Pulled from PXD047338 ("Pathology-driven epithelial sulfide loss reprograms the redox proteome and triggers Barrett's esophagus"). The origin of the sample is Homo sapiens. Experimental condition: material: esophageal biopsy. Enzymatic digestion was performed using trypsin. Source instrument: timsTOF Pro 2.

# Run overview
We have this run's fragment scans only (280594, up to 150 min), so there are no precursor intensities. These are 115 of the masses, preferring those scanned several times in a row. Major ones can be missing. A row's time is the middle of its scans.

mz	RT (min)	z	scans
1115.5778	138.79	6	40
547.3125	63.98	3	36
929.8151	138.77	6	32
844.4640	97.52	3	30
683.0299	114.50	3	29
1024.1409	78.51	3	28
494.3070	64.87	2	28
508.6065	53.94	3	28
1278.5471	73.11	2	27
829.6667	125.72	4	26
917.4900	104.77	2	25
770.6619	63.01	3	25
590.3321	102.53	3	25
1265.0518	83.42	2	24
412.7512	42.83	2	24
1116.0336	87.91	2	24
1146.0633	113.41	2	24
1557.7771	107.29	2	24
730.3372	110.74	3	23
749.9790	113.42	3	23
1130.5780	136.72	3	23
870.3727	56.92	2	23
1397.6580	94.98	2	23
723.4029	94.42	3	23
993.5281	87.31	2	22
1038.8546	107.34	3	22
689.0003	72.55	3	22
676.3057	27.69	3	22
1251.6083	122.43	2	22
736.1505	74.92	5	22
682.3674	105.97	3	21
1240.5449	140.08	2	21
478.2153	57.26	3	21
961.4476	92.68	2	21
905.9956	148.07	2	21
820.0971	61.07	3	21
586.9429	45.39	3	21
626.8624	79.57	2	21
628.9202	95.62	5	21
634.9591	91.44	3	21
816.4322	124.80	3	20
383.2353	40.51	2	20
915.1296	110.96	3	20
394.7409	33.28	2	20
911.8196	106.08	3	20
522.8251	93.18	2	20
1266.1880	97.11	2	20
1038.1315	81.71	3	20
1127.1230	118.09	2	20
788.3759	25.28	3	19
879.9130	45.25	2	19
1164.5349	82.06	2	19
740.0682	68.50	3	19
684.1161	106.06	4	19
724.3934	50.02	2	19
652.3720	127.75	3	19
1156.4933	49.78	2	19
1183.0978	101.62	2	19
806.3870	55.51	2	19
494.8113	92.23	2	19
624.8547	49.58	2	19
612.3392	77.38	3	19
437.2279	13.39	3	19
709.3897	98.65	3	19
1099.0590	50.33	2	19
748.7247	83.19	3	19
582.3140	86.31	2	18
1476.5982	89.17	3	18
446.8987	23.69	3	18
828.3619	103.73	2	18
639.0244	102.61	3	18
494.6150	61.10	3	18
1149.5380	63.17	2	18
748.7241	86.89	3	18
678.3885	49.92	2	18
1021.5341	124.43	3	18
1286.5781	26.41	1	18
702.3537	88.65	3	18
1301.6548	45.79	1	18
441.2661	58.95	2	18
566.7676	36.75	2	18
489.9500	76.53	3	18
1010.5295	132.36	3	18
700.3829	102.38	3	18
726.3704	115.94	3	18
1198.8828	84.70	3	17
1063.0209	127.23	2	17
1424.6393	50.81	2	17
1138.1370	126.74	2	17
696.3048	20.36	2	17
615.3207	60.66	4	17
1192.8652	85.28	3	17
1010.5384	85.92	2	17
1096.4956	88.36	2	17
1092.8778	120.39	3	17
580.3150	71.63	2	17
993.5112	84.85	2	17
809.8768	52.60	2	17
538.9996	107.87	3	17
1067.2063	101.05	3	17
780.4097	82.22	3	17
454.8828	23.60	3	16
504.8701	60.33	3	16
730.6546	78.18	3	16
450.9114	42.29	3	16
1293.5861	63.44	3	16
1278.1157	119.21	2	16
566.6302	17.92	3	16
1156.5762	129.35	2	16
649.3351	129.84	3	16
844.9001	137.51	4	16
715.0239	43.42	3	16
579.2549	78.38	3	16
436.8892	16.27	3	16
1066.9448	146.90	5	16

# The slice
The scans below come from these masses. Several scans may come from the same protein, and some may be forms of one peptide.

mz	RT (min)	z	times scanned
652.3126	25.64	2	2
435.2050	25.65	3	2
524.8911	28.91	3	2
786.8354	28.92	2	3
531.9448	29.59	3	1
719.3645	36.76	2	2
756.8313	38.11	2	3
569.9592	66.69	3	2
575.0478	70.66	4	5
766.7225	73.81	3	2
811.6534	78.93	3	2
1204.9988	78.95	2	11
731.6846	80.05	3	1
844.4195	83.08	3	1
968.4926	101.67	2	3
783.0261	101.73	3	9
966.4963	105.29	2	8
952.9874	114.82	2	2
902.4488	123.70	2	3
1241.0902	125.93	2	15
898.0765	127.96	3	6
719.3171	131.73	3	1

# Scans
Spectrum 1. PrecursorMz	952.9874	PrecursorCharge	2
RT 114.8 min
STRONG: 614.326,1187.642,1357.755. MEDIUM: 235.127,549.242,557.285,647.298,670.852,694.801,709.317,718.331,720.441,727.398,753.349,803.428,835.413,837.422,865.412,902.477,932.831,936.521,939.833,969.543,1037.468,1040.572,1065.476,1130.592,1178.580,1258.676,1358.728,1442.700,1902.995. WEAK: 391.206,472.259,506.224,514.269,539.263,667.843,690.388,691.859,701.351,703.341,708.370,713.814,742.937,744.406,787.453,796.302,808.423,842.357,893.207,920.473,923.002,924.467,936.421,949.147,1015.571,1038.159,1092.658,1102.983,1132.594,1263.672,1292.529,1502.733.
Peak identities: y5 at 614.326 | b5 at 647.298 | y12-NH3++ at 670.852 | b6 at 718.331 | y6 at 727.398 | y14-NH3++ at 837.422 | b7 at 865.412 | y15++ at 902.477 | y8 at 969.543 | y9 at 1040.572 | b9 at 1065.476 | b10 at 1178.580 | y10 at 1187.642 | y11 at 1258.676 | y12 at 1357.755
Matches: {"TIDW(+31.99)VAFAEIIPQNQK": "85%"}

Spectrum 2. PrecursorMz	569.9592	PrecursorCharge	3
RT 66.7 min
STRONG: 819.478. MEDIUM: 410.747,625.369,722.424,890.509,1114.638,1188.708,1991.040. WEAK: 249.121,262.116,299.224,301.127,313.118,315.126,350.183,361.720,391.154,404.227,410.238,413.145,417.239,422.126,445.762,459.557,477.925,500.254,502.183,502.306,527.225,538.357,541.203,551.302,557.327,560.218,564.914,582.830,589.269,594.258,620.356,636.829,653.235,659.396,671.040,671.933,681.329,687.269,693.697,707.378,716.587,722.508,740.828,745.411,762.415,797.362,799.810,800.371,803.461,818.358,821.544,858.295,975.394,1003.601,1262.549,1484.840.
Peak identities: a2 at 249.121 | int(FN) at 262.116 | int(EGQ) at 315.126 | y6++ at 361.720 | b3 at 391.154 | y7++ at 410.238 | y8++ at 445.762 | y13+++ at 477.925 | b4-H2O at 502.183 | y9++ at 502.306 | y10-H2O++ at 557.327 | y5 at 625.369 | b6-H2O at 687.269 | y13-H2O++ at 707.378 | y6 at 722.424 | b7-H2O at 800.371 | b7 at 818.358 | y7 at 819.478 | y8 at 890.509 | y9 at 1003.601 | y10-NH3 at 1114.638 | y11 at 1188.708
Matches: {"EFNEGQIAPPSHLIR": "99%"}

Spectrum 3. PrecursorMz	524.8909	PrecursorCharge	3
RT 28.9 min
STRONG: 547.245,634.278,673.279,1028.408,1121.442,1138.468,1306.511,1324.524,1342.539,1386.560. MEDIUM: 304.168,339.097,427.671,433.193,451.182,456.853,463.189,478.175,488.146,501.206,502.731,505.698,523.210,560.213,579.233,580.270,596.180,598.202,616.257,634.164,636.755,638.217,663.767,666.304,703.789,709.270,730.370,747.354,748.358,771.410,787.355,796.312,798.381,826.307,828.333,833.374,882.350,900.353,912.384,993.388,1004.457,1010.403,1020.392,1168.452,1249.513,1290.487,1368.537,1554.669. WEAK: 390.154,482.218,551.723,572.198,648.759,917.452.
Peak identities: y3 at 433.193 | y9-H2O++ at 505.698 | y4 at 547.245 | y5-H2O at 616.257 | y5 at 634.278 | y6 at 747.354 | b8 at 826.307 | y7-H2O at 882.350 | y7 at 900.353 | y9-H2O at 1010.403 | y9 at 1028.408 | y10-H2O at 1138.468 | y12-H2O at 1368.537 | y12 at 1386.560
Matches: {"SVTEQGAELSNEER and an aluminium ion in place of three protons (+23.958 Da), position not fixed by the fragments": "40%"}

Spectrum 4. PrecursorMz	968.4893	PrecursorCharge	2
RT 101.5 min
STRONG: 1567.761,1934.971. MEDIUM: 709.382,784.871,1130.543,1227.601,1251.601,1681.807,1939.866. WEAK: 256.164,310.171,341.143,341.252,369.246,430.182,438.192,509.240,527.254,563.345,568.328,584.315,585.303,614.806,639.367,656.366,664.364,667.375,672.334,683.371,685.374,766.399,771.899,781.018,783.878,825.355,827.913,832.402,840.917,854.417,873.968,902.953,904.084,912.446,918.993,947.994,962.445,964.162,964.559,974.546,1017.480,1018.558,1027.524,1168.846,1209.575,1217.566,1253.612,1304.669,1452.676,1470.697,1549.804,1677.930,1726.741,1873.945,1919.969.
Peak identities: nothing assigned
Matches: unidentified

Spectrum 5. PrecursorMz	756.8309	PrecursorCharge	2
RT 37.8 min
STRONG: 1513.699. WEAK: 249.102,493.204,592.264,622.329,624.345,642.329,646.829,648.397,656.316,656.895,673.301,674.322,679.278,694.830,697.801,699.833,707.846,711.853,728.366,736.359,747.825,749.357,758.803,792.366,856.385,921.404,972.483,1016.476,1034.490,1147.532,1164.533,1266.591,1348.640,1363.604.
Peak identities: b5 at 592.264 | y5 at 679.278 | y11-NH3++ at 697.801 | y6-CH4SO at 728.366 | p-H2O++ at 747.825 | y6 at 792.366 | y7 at 921.404 | y8-H2O at 1016.476 | y8 at 1034.490
Matches: {"TM(+15.99)TELEIDM(+15.99)NQR": "90%"}

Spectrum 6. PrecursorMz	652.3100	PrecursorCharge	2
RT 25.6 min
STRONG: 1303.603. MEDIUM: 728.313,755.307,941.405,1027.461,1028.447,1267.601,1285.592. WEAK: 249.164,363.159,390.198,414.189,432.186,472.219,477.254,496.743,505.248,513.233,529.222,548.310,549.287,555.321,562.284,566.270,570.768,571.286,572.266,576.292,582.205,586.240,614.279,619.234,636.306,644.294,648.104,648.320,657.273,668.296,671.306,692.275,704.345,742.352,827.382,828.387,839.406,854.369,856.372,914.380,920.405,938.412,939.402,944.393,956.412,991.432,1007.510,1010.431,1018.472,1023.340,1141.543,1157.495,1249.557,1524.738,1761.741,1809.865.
Peak identities: a2 at 249.164 | y3 at 414.189 | y4 at 529.222 | y11++ at 570.768 | b5 at 576.292 | y5 at 586.240 | y6 at 657.273 | y7 at 728.313 | y8 at 827.382 | y9-H2O at 938.412 | y9-NH3 at 939.402 | y9 at 956.412 | y10-NH3 at 1010.431 | y10 at 1027.461 | b11 at 1157.495 | p at 1303.603
Matches: {"YLAEVAAGDDKK and an aluminium ion in place of three protons (+23.958 Da), position not fixed by the fragments": "90%"}

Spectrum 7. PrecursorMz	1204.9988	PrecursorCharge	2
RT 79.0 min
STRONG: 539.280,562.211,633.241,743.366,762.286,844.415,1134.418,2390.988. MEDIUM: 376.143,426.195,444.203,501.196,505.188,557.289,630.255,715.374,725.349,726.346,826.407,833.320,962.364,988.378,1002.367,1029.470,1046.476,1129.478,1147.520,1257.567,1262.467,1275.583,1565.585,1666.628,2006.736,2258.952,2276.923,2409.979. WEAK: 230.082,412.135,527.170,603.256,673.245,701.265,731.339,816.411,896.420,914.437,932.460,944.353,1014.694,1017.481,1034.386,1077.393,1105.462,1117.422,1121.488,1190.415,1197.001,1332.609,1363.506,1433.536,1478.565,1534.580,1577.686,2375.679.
Peak identities: y4 at 376.143 | b4-H2O at 426.195 | b4 at 444.203 | y5 at 505.188 | b5-H2O at 539.280 | b5 at 557.289 | y6 at 562.211 | y7 at 633.241 | a6 at 715.374 | b6-H2O at 725.349 | b6-NH3 at 726.346 | b6 at 743.366 | y8 at 762.286 | b7-H2O at 826.407 | y9 at 833.320 | b7 at 844.415 | b8-NH3 at 914.437 | y10-H2O at 944.353 | y10 at 962.364 | b9 at 1046.476 | y11 at 1077.393 | y12 at 1134.418 | b10 at 1147.520 | b11-H2O at 1257.567 | y13 at 1262.467 | b11 at 1275.583 | b12 at 1332.609 | y14 at 1363.506 | y15 at 1478.565 | y16 at 1565.585 | y17 at 1666.628 | b22-H2O at 2258.952 | b22 at 2276.923
Matches: {"DNLTLWTSDTQGDEAEAGEGGEN": "99%"}

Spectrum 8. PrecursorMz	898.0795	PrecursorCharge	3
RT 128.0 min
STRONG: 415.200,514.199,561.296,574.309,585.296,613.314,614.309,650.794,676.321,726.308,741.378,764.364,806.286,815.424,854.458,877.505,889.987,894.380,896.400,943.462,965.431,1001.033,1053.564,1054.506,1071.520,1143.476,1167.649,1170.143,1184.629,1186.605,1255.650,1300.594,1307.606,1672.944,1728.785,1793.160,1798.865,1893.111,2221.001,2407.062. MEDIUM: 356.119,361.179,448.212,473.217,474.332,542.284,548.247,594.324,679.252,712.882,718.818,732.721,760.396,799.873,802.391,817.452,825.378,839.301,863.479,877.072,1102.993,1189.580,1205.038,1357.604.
Peak identities: y3 at 361.179 | y4 at 448.212 | y5 at 561.296 | b5 at 585.296 | y6 at 676.321 | b13++ at 764.364 | b14++ at 799.873 | y8 at 894.380 | y9 at 965.431 | y20 at 2221.001 | y21 at 2407.062
Matches: {"AVDWIFSHIDDLDAEAAM(+15.99)DISEGR": "90%"}

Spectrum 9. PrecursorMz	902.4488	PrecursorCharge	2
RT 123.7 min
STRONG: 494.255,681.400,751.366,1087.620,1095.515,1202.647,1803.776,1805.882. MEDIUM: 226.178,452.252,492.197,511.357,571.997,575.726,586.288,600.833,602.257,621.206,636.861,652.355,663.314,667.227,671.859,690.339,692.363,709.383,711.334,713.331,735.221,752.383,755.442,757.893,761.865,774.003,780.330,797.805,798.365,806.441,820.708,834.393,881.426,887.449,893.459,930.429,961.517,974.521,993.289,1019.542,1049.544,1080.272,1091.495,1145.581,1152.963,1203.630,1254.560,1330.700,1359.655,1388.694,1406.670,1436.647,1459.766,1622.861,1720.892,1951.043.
Peak identities: y4 at 602.257 | b7-NH3 at 692.363 | b7 at 709.383 | b8 at 806.441 | p-H2O++ at 893.459 | b10 at 974.521 | b11 at 1087.620 | y9 at 1095.515 | b12 at 1202.647 | b13 at 1388.694 | b14 at 1459.766
Matches: {"LAALPENPPAIDWAYY": "75%"}

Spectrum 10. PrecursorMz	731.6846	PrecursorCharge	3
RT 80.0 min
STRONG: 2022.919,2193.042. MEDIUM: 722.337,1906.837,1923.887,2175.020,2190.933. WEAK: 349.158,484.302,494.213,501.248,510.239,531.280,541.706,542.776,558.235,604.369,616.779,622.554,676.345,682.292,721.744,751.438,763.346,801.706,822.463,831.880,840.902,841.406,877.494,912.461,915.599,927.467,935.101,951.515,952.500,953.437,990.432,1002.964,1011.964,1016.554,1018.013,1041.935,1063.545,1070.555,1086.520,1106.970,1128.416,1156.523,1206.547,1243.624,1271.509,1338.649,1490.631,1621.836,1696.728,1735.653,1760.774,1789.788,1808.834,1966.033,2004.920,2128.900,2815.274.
Peak identities: y5 at 604.369 | y6 at 751.438 | y7 at 822.463 | y14-H2O++ at 831.880 | y14++ at 840.902 | b9 at 927.467 | y16-H2O++ at 953.437 | y17-H2O++ at 1002.964 | y17++ at 1011.964 | y9-NH3 at 1086.520 | y15 at 1808.834 | y16-NH3 at 1906.837 | y16 at 1923.887 | y17-H2O at 2004.920 | y17 at 2022.919 | p at 2193.042
Matches: {"GIVDQSQQAYQEAFEISKK plus an aluminium ion in place of three protons (+23.958 Da), site not determined": "40%"}

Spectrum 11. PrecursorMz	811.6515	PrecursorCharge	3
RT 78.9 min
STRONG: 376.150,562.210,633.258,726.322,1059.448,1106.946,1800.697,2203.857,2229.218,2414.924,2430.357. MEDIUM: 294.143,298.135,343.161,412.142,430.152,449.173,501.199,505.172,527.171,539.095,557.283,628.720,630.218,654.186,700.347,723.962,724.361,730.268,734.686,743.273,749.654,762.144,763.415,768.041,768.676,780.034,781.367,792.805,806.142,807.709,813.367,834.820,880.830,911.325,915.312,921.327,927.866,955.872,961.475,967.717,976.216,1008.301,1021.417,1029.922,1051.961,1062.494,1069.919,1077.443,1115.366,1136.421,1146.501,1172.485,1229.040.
Peak identities: b3 at 343.161 | y4 at 376.150 | b5 at 557.283 | y6 at 562.210 | y7 at 633.258 | b16 at 1800.697 | y21 at 2203.857
Matches: {"DNLTLWTSDTQGDEAEAGEGGEN with an aluminium ion in place of three protons (+23.958 Da) (unlocalised)": "40%"}

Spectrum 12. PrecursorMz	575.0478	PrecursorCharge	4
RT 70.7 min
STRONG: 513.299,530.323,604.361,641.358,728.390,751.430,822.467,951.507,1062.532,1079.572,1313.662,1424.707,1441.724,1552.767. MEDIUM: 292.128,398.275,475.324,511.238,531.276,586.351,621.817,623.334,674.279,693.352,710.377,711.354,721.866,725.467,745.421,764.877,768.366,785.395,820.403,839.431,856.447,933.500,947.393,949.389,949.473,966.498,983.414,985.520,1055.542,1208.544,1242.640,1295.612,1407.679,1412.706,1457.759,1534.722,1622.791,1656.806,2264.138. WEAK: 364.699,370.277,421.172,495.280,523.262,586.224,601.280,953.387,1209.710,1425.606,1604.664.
Peak identities: int(YQ) at 292.128 | b7++ at 364.699 | a4 at 370.277 | b4 at 398.275 | int(YQE) at 421.172 | y4 at 475.324 | b5 at 513.299 | y9-H2O++ at 531.276 | y5-H2O at 586.351 | y5 at 604.361 | y10++ at 621.817 | b6 at 641.358 | b7-H2O at 710.377 | b7-NH3 at 711.354 | b7 at 728.390 | y6 at 751.430 | b14-H2O++ at 764.877 | y13++ at 785.395 | y14-NH3++ at 820.403 | y7 at 822.467 | b8-NH3 at 839.431 | b8 at 856.447 | y8-H2O at 933.500 | y8 at 951.507 | b9-H2O at 966.498 | b10 at 1055.542 | y9-NH3 at 1062.532 | y9 at 1079.572 | y10 at 1242.640 | y11 at 1313.662 | y12-NH3 at 1424.707 | y12 at 1441.724 | y13-NH3 at 1552.767 | y14 at 1656.806
Matches: {"KGIVDQSQQAYQEAFEISKK": "99%"}

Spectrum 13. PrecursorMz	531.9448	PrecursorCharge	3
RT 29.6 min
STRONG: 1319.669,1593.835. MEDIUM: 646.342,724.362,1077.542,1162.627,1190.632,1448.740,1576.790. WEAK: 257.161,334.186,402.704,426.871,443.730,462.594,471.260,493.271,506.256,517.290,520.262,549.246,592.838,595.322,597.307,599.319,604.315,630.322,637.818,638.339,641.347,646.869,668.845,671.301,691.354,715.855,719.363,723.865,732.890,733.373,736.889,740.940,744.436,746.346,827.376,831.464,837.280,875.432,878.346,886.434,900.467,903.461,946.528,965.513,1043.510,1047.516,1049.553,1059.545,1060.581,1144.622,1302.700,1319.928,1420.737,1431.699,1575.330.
Peak identities: y2-H2O at 257.161 | b6++ at 402.704 | b7-NH3++ at 443.730 | y4 at 517.290 | b4 at 549.246 | y5 at 604.315 | y6 at 691.354 | b12-NH3++ at 715.855 | y12++ at 719.363 | b12++ at 724.362 | b7-NH3 at 886.434 | b7 at 903.461 | b9-H2O at 1059.545 | b9 at 1077.542 | a10 at 1162.627 | b10 at 1190.632 | b11 at 1319.669
Matches: {"RSSW(+31.99)RVVSSIEQK": "85%"}

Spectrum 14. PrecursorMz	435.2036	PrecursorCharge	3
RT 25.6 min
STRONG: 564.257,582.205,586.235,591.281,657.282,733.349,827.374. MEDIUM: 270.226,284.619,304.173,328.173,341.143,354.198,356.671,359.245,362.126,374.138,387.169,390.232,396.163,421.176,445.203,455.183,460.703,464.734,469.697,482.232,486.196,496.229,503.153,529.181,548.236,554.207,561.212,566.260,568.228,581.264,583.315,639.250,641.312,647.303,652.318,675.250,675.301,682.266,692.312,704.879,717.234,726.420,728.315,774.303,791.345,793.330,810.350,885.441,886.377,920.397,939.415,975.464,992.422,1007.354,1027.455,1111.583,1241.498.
The same neutral mass as scan 6, at another charge and at about the same time. A modification may sit on another residue here, which would move the fragments between the two sites. The peaks in common include scan 6's y5, y6, y7, y8 and y10.
Peak identities: y5-H2O++ at 284.619 | y3 at 390.232 | y5-H2O at 568.228 | y5 at 586.235 | y6 at 657.282 | y7 at 728.315 | y8-NH3 at 810.350 | y8 at 827.374 | y10 at 1027.455
Matches: {"YLAEVAAGDDKK with an aluminium ion in place of three protons (+23.958 Da) (unlocalised)": "90%"}

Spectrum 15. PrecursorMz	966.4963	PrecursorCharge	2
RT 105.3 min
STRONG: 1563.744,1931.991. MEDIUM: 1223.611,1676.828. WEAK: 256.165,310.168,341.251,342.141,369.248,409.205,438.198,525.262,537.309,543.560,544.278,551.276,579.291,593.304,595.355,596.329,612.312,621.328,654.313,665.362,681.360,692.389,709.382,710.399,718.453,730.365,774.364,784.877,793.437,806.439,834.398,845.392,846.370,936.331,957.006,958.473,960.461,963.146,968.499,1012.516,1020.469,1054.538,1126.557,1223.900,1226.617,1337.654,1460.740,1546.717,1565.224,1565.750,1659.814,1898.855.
Peak identities: b3 at 256.165 | b4 at 369.248 | int(PENP) at 438.198 | y4 at 544.278 | b6 at 595.355 | y10++ at 612.312 | b7 at 709.382 | y5 at 730.365 | b8 at 806.439 | y6 at 845.392 | y7 at 958.473 | y9 at 1126.557 | y10 at 1223.611 | y11 at 1337.654 | y13-NH3 at 1546.717 | y13 at 1563.744 | y14-NH3 at 1659.814 | y14 at 1676.828 | p at 1931.991
Matches: {"LAALPENPPAIDWAYYK": "99%"}

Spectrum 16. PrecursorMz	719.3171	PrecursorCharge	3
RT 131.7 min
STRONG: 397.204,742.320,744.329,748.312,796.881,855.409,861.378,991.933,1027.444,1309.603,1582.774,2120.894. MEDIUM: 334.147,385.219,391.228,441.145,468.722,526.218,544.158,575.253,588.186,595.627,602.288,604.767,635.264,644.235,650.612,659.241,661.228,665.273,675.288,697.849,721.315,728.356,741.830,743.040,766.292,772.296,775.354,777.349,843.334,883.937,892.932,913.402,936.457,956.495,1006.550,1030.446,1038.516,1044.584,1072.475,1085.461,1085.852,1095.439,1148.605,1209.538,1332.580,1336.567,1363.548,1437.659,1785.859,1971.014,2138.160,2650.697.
Peak identities: y3 at 397.204 | y10++ at 604.767 | b6 at 635.264 | y6 at 742.320 | y14++ at 796.881 | y7 at 855.409 | y15++ at 861.378 | y9 at 1095.439
Matches: {"TAFDEAIAELDTLSEESYK + an aluminium ion in place of three protons (+23.958 Da) (site open)": "40%"}

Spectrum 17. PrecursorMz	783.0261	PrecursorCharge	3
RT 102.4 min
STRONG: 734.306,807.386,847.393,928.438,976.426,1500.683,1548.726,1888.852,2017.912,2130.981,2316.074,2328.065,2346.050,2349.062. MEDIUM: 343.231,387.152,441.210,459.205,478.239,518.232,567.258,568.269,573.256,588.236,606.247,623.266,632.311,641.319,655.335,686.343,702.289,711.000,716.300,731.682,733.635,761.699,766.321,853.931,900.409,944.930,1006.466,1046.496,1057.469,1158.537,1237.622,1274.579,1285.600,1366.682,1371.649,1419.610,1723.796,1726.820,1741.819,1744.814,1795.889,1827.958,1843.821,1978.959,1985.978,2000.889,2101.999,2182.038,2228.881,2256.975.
Peak identities: nothing assigned
Matches: unidentified

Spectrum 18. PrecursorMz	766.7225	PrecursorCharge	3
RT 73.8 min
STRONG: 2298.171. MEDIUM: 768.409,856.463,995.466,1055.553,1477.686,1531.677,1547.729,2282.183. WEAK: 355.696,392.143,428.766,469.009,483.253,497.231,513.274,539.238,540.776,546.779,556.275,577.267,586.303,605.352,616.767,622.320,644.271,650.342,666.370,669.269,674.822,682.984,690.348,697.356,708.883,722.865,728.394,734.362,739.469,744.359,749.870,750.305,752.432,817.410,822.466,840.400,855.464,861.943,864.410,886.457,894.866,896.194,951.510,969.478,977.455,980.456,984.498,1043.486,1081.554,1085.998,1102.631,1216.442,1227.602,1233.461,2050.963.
Against scan 12, this peptide measures about 0.98 Da heavier. Recurring here: that scan's b7, b8, b10, y7 and y8. Moved by the same mass, divided by the ion's charge: that scan's y10++ to 622.320.
Peak identities: b7-H2O++ at 355.696 | y9++ at 540.776 | y10++ at 622.320 | b7 at 728.394 | y7 at 822.466 | b8 at 856.463 | y8 at 951.510 | b9 at 984.498 | b10 at 1055.553 | b14 at 1547.729
Matches: {"KGIVDQSQQAYQ(+0.98)EAFEISKK": "85%"}

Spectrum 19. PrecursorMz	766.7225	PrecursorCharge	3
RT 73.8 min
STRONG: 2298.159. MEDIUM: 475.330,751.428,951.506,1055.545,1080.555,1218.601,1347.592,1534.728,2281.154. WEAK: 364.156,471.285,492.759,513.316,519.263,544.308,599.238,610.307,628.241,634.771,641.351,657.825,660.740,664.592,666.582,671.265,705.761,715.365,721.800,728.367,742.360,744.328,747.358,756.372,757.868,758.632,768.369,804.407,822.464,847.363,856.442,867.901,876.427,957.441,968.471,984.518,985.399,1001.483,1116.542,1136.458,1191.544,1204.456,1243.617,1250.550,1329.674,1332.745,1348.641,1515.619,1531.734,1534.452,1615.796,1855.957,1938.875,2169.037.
Same precursor as scan 18 and at about the same time. The peaks in common include scan 18's b9, b10, y7 and y8.
Peak identities: y4 at 475.330 | b9++ at 492.759 | b10-H2O++ at 519.263 | b6 at 641.351 | y11++ at 657.825 | y6 at 751.428 | y7 at 822.464 | b8 at 856.442 | y8 at 951.506 | b9 at 984.518 | b10 at 1055.545 | y9 at 1080.555 | b11 at 1218.601 | y10 at 1243.617
Matches: {"KGIVDQSQQAYQ(+0.98)EAFEISKK": "90%"}

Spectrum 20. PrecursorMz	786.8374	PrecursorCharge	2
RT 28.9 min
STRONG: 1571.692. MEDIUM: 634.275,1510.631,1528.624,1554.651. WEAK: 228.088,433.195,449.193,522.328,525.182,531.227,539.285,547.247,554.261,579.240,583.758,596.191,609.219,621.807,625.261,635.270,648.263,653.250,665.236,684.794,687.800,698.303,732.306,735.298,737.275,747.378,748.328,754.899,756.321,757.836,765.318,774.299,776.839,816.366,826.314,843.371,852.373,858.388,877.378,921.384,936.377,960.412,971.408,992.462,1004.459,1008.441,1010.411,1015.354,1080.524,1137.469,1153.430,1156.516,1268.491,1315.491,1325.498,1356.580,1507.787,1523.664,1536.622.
Peak identities: y4 at 547.247 | y5 at 634.275 | y12-H2O++ at 684.794 | y6 at 747.378 | b8 at 826.314 | b9-H2O at 921.384 | y8 at 971.408 | b10-H2O at 1008.441 | y9-H2O at 1010.411 | y11-NH3 at 1268.491
Matches: {"SVTEQGAELSNEER with an aluminium ion in place of three protons (+23.958 Da); the site is not settled": "40%"}

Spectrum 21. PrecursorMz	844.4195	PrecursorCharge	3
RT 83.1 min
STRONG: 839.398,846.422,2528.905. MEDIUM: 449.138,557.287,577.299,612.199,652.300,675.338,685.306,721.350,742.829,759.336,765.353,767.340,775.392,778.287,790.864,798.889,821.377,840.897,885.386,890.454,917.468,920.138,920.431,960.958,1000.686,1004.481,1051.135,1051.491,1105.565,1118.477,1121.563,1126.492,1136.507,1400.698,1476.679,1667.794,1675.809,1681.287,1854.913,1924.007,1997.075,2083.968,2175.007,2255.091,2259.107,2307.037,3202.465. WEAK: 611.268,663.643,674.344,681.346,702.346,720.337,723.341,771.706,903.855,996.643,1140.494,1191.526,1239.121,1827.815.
Peak identities: b5 at 557.287 | y6 at 674.344 | b6-H2O at 702.346 | b6 at 720.337 | y7 at 775.392 | b14-H2O++ at 798.889 | y15++ at 821.377 | y8 at 846.422 | b8 at 890.454 | y9 at 917.468 | b17-H2O++ at 920.431 | y10 at 1004.481 | y11 at 1105.565 | b15-H2O at 1667.794
Matches: {"ELADKYGIPYFETSAATGQNVEK": "90%"}

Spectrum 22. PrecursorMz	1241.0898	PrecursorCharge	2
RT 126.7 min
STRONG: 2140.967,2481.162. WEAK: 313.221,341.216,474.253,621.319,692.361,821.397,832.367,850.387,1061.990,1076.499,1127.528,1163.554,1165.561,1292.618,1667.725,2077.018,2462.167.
Peak identities: a3 at 313.221 | b3 at 341.216 | y4 at 474.253 | y5 at 621.319 | y6 at 692.361 | y7 at 821.397 | y18-H2O++ at 1061.990 | b9 at 1076.499 | y19++ at 1127.528 | y10 at 1163.554 | y18 at 2140.967 | p at 2481.162
Matches: {"NLIPFDQM(+15.99)TIEDLNEAFPETK": "90%"}

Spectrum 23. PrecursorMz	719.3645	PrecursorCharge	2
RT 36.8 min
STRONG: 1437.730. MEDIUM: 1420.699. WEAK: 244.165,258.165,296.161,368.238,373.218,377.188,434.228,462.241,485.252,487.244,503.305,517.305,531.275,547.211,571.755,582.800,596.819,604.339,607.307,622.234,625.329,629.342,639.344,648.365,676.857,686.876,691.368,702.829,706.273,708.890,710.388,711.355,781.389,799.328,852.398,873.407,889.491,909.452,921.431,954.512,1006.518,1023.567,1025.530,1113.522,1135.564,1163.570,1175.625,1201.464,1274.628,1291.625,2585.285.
Peak identities: y4 at 517.305 | y5 at 604.339 | y6 at 691.368 | y8 at 889.491 | b8 at 921.431 | b10 at 1163.570 | b11 at 1291.625 | p at 1437.730
Matches: {"SSW(+31.99)RVVSSIEQK": "35%"}

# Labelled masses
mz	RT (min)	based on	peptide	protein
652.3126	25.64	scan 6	YLAEVAAGDDKK + an aluminium ion in place of three protons (+23.958 Da) (site open)	YWHAZ
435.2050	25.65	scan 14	YLAEVAAGDDKK and an aluminium ion in place of three protons (+23.958 Da), position not fixed by the fragments	YWHAZ
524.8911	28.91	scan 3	SVTEQGAELSNEER, carrying an aluminium ion in place of three protons (+23.958 Da) at an undetermined site (only a guess)	YWHAZ, if the peptide is right
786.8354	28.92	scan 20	SVTEQGAELSNEER, carrying an aluminium ion in place of three protons (+23.958 Da) at an undetermined site (only a guess)	YWHAZ, if the peptide is right
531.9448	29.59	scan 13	RSSW(+31.99)RVVSSIEQK	YWHAZ
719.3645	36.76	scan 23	SSW(+31.99)RVVSSIEQK (only a guess)	YWHAZ, if the peptide is right
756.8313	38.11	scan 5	TM(+15.99)TELEIDM(+15.99)NQR	USP5
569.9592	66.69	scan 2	EFNEGQIAPPSHLIR	TP63
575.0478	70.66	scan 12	KGIVDQSQQAYQEAFEISKK	YWHAZ
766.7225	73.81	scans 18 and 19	KGIVDQSQQAYQ(+0.98)EAFEISKK	YWHAZ
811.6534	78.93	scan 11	DNLTLWTSDTQGDEAEAGEGGEN, carrying an aluminium ion in place of three protons (+23.958 Da) at an undetermined site (only a guess)	YWHAZ, if the peptide is right
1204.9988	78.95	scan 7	DNLTLWTSDTQGDEAEAGEGGEN	YWHAZ
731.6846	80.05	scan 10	GIVDQSQQAYQEAFEISKK plus an aluminium ion in place of three protons (+23.958 Da), site not determined (only a guess)	YWHAZ, if the peptide is right
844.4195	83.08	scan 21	ELADKYGIPYFETSAATGQNVEK	RAB27B
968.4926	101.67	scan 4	unknown	-
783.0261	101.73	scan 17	unknown	-
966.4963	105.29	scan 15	LAALPENPPAIDWAYYK	ATP5PD
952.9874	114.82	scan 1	TIDW(+31.99)VAFAEIIPQNQK	ATP5PD
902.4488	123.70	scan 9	LAALPENPPAIDWAYY (uncertain)	ATP5PD, if the peptide is right
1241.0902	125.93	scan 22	NLIPFDQM(+15.99)TIEDLNEAFPETK	ATP5PD
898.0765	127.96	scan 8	AVDWIFSHIDDLDAEAAM(+15.99)DISEGR	USP5
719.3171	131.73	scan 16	TAFDEAIAELDTLSEESYK, carrying an aluminium ion in place of three protons (+23.958 Da) at an undetermined site (only a guess)	YWHAZ, if the peptide is right

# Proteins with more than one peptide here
- Scans 1, 15 and 22: 3 peptides of ATP synthase peripheral stalk subunit d, mitochondrial (ATP5PD, O75947). These scans cover residues 10-25, 42-58 and 124-144 of its 161 residues. Scan 9 may belong here too.
- Scans 5 and 8: 2 peptides of Ubiquitin carboxyl-terminal hydrolase 5 (USP5, P45974). These scans cover residues 292-303 and 755-778 of its 858 residues.
- Scans 6, 7, 12, 13, 14, 18 and 19: 4 peptides of 14-3-3 protein zeta/delta (YWHAZ, P63104). These scans cover residues 56-68, 128-158 and 223-245 of its 245 residues. Scans 3, 10, 11, 16, 20 and 23 may belong here too.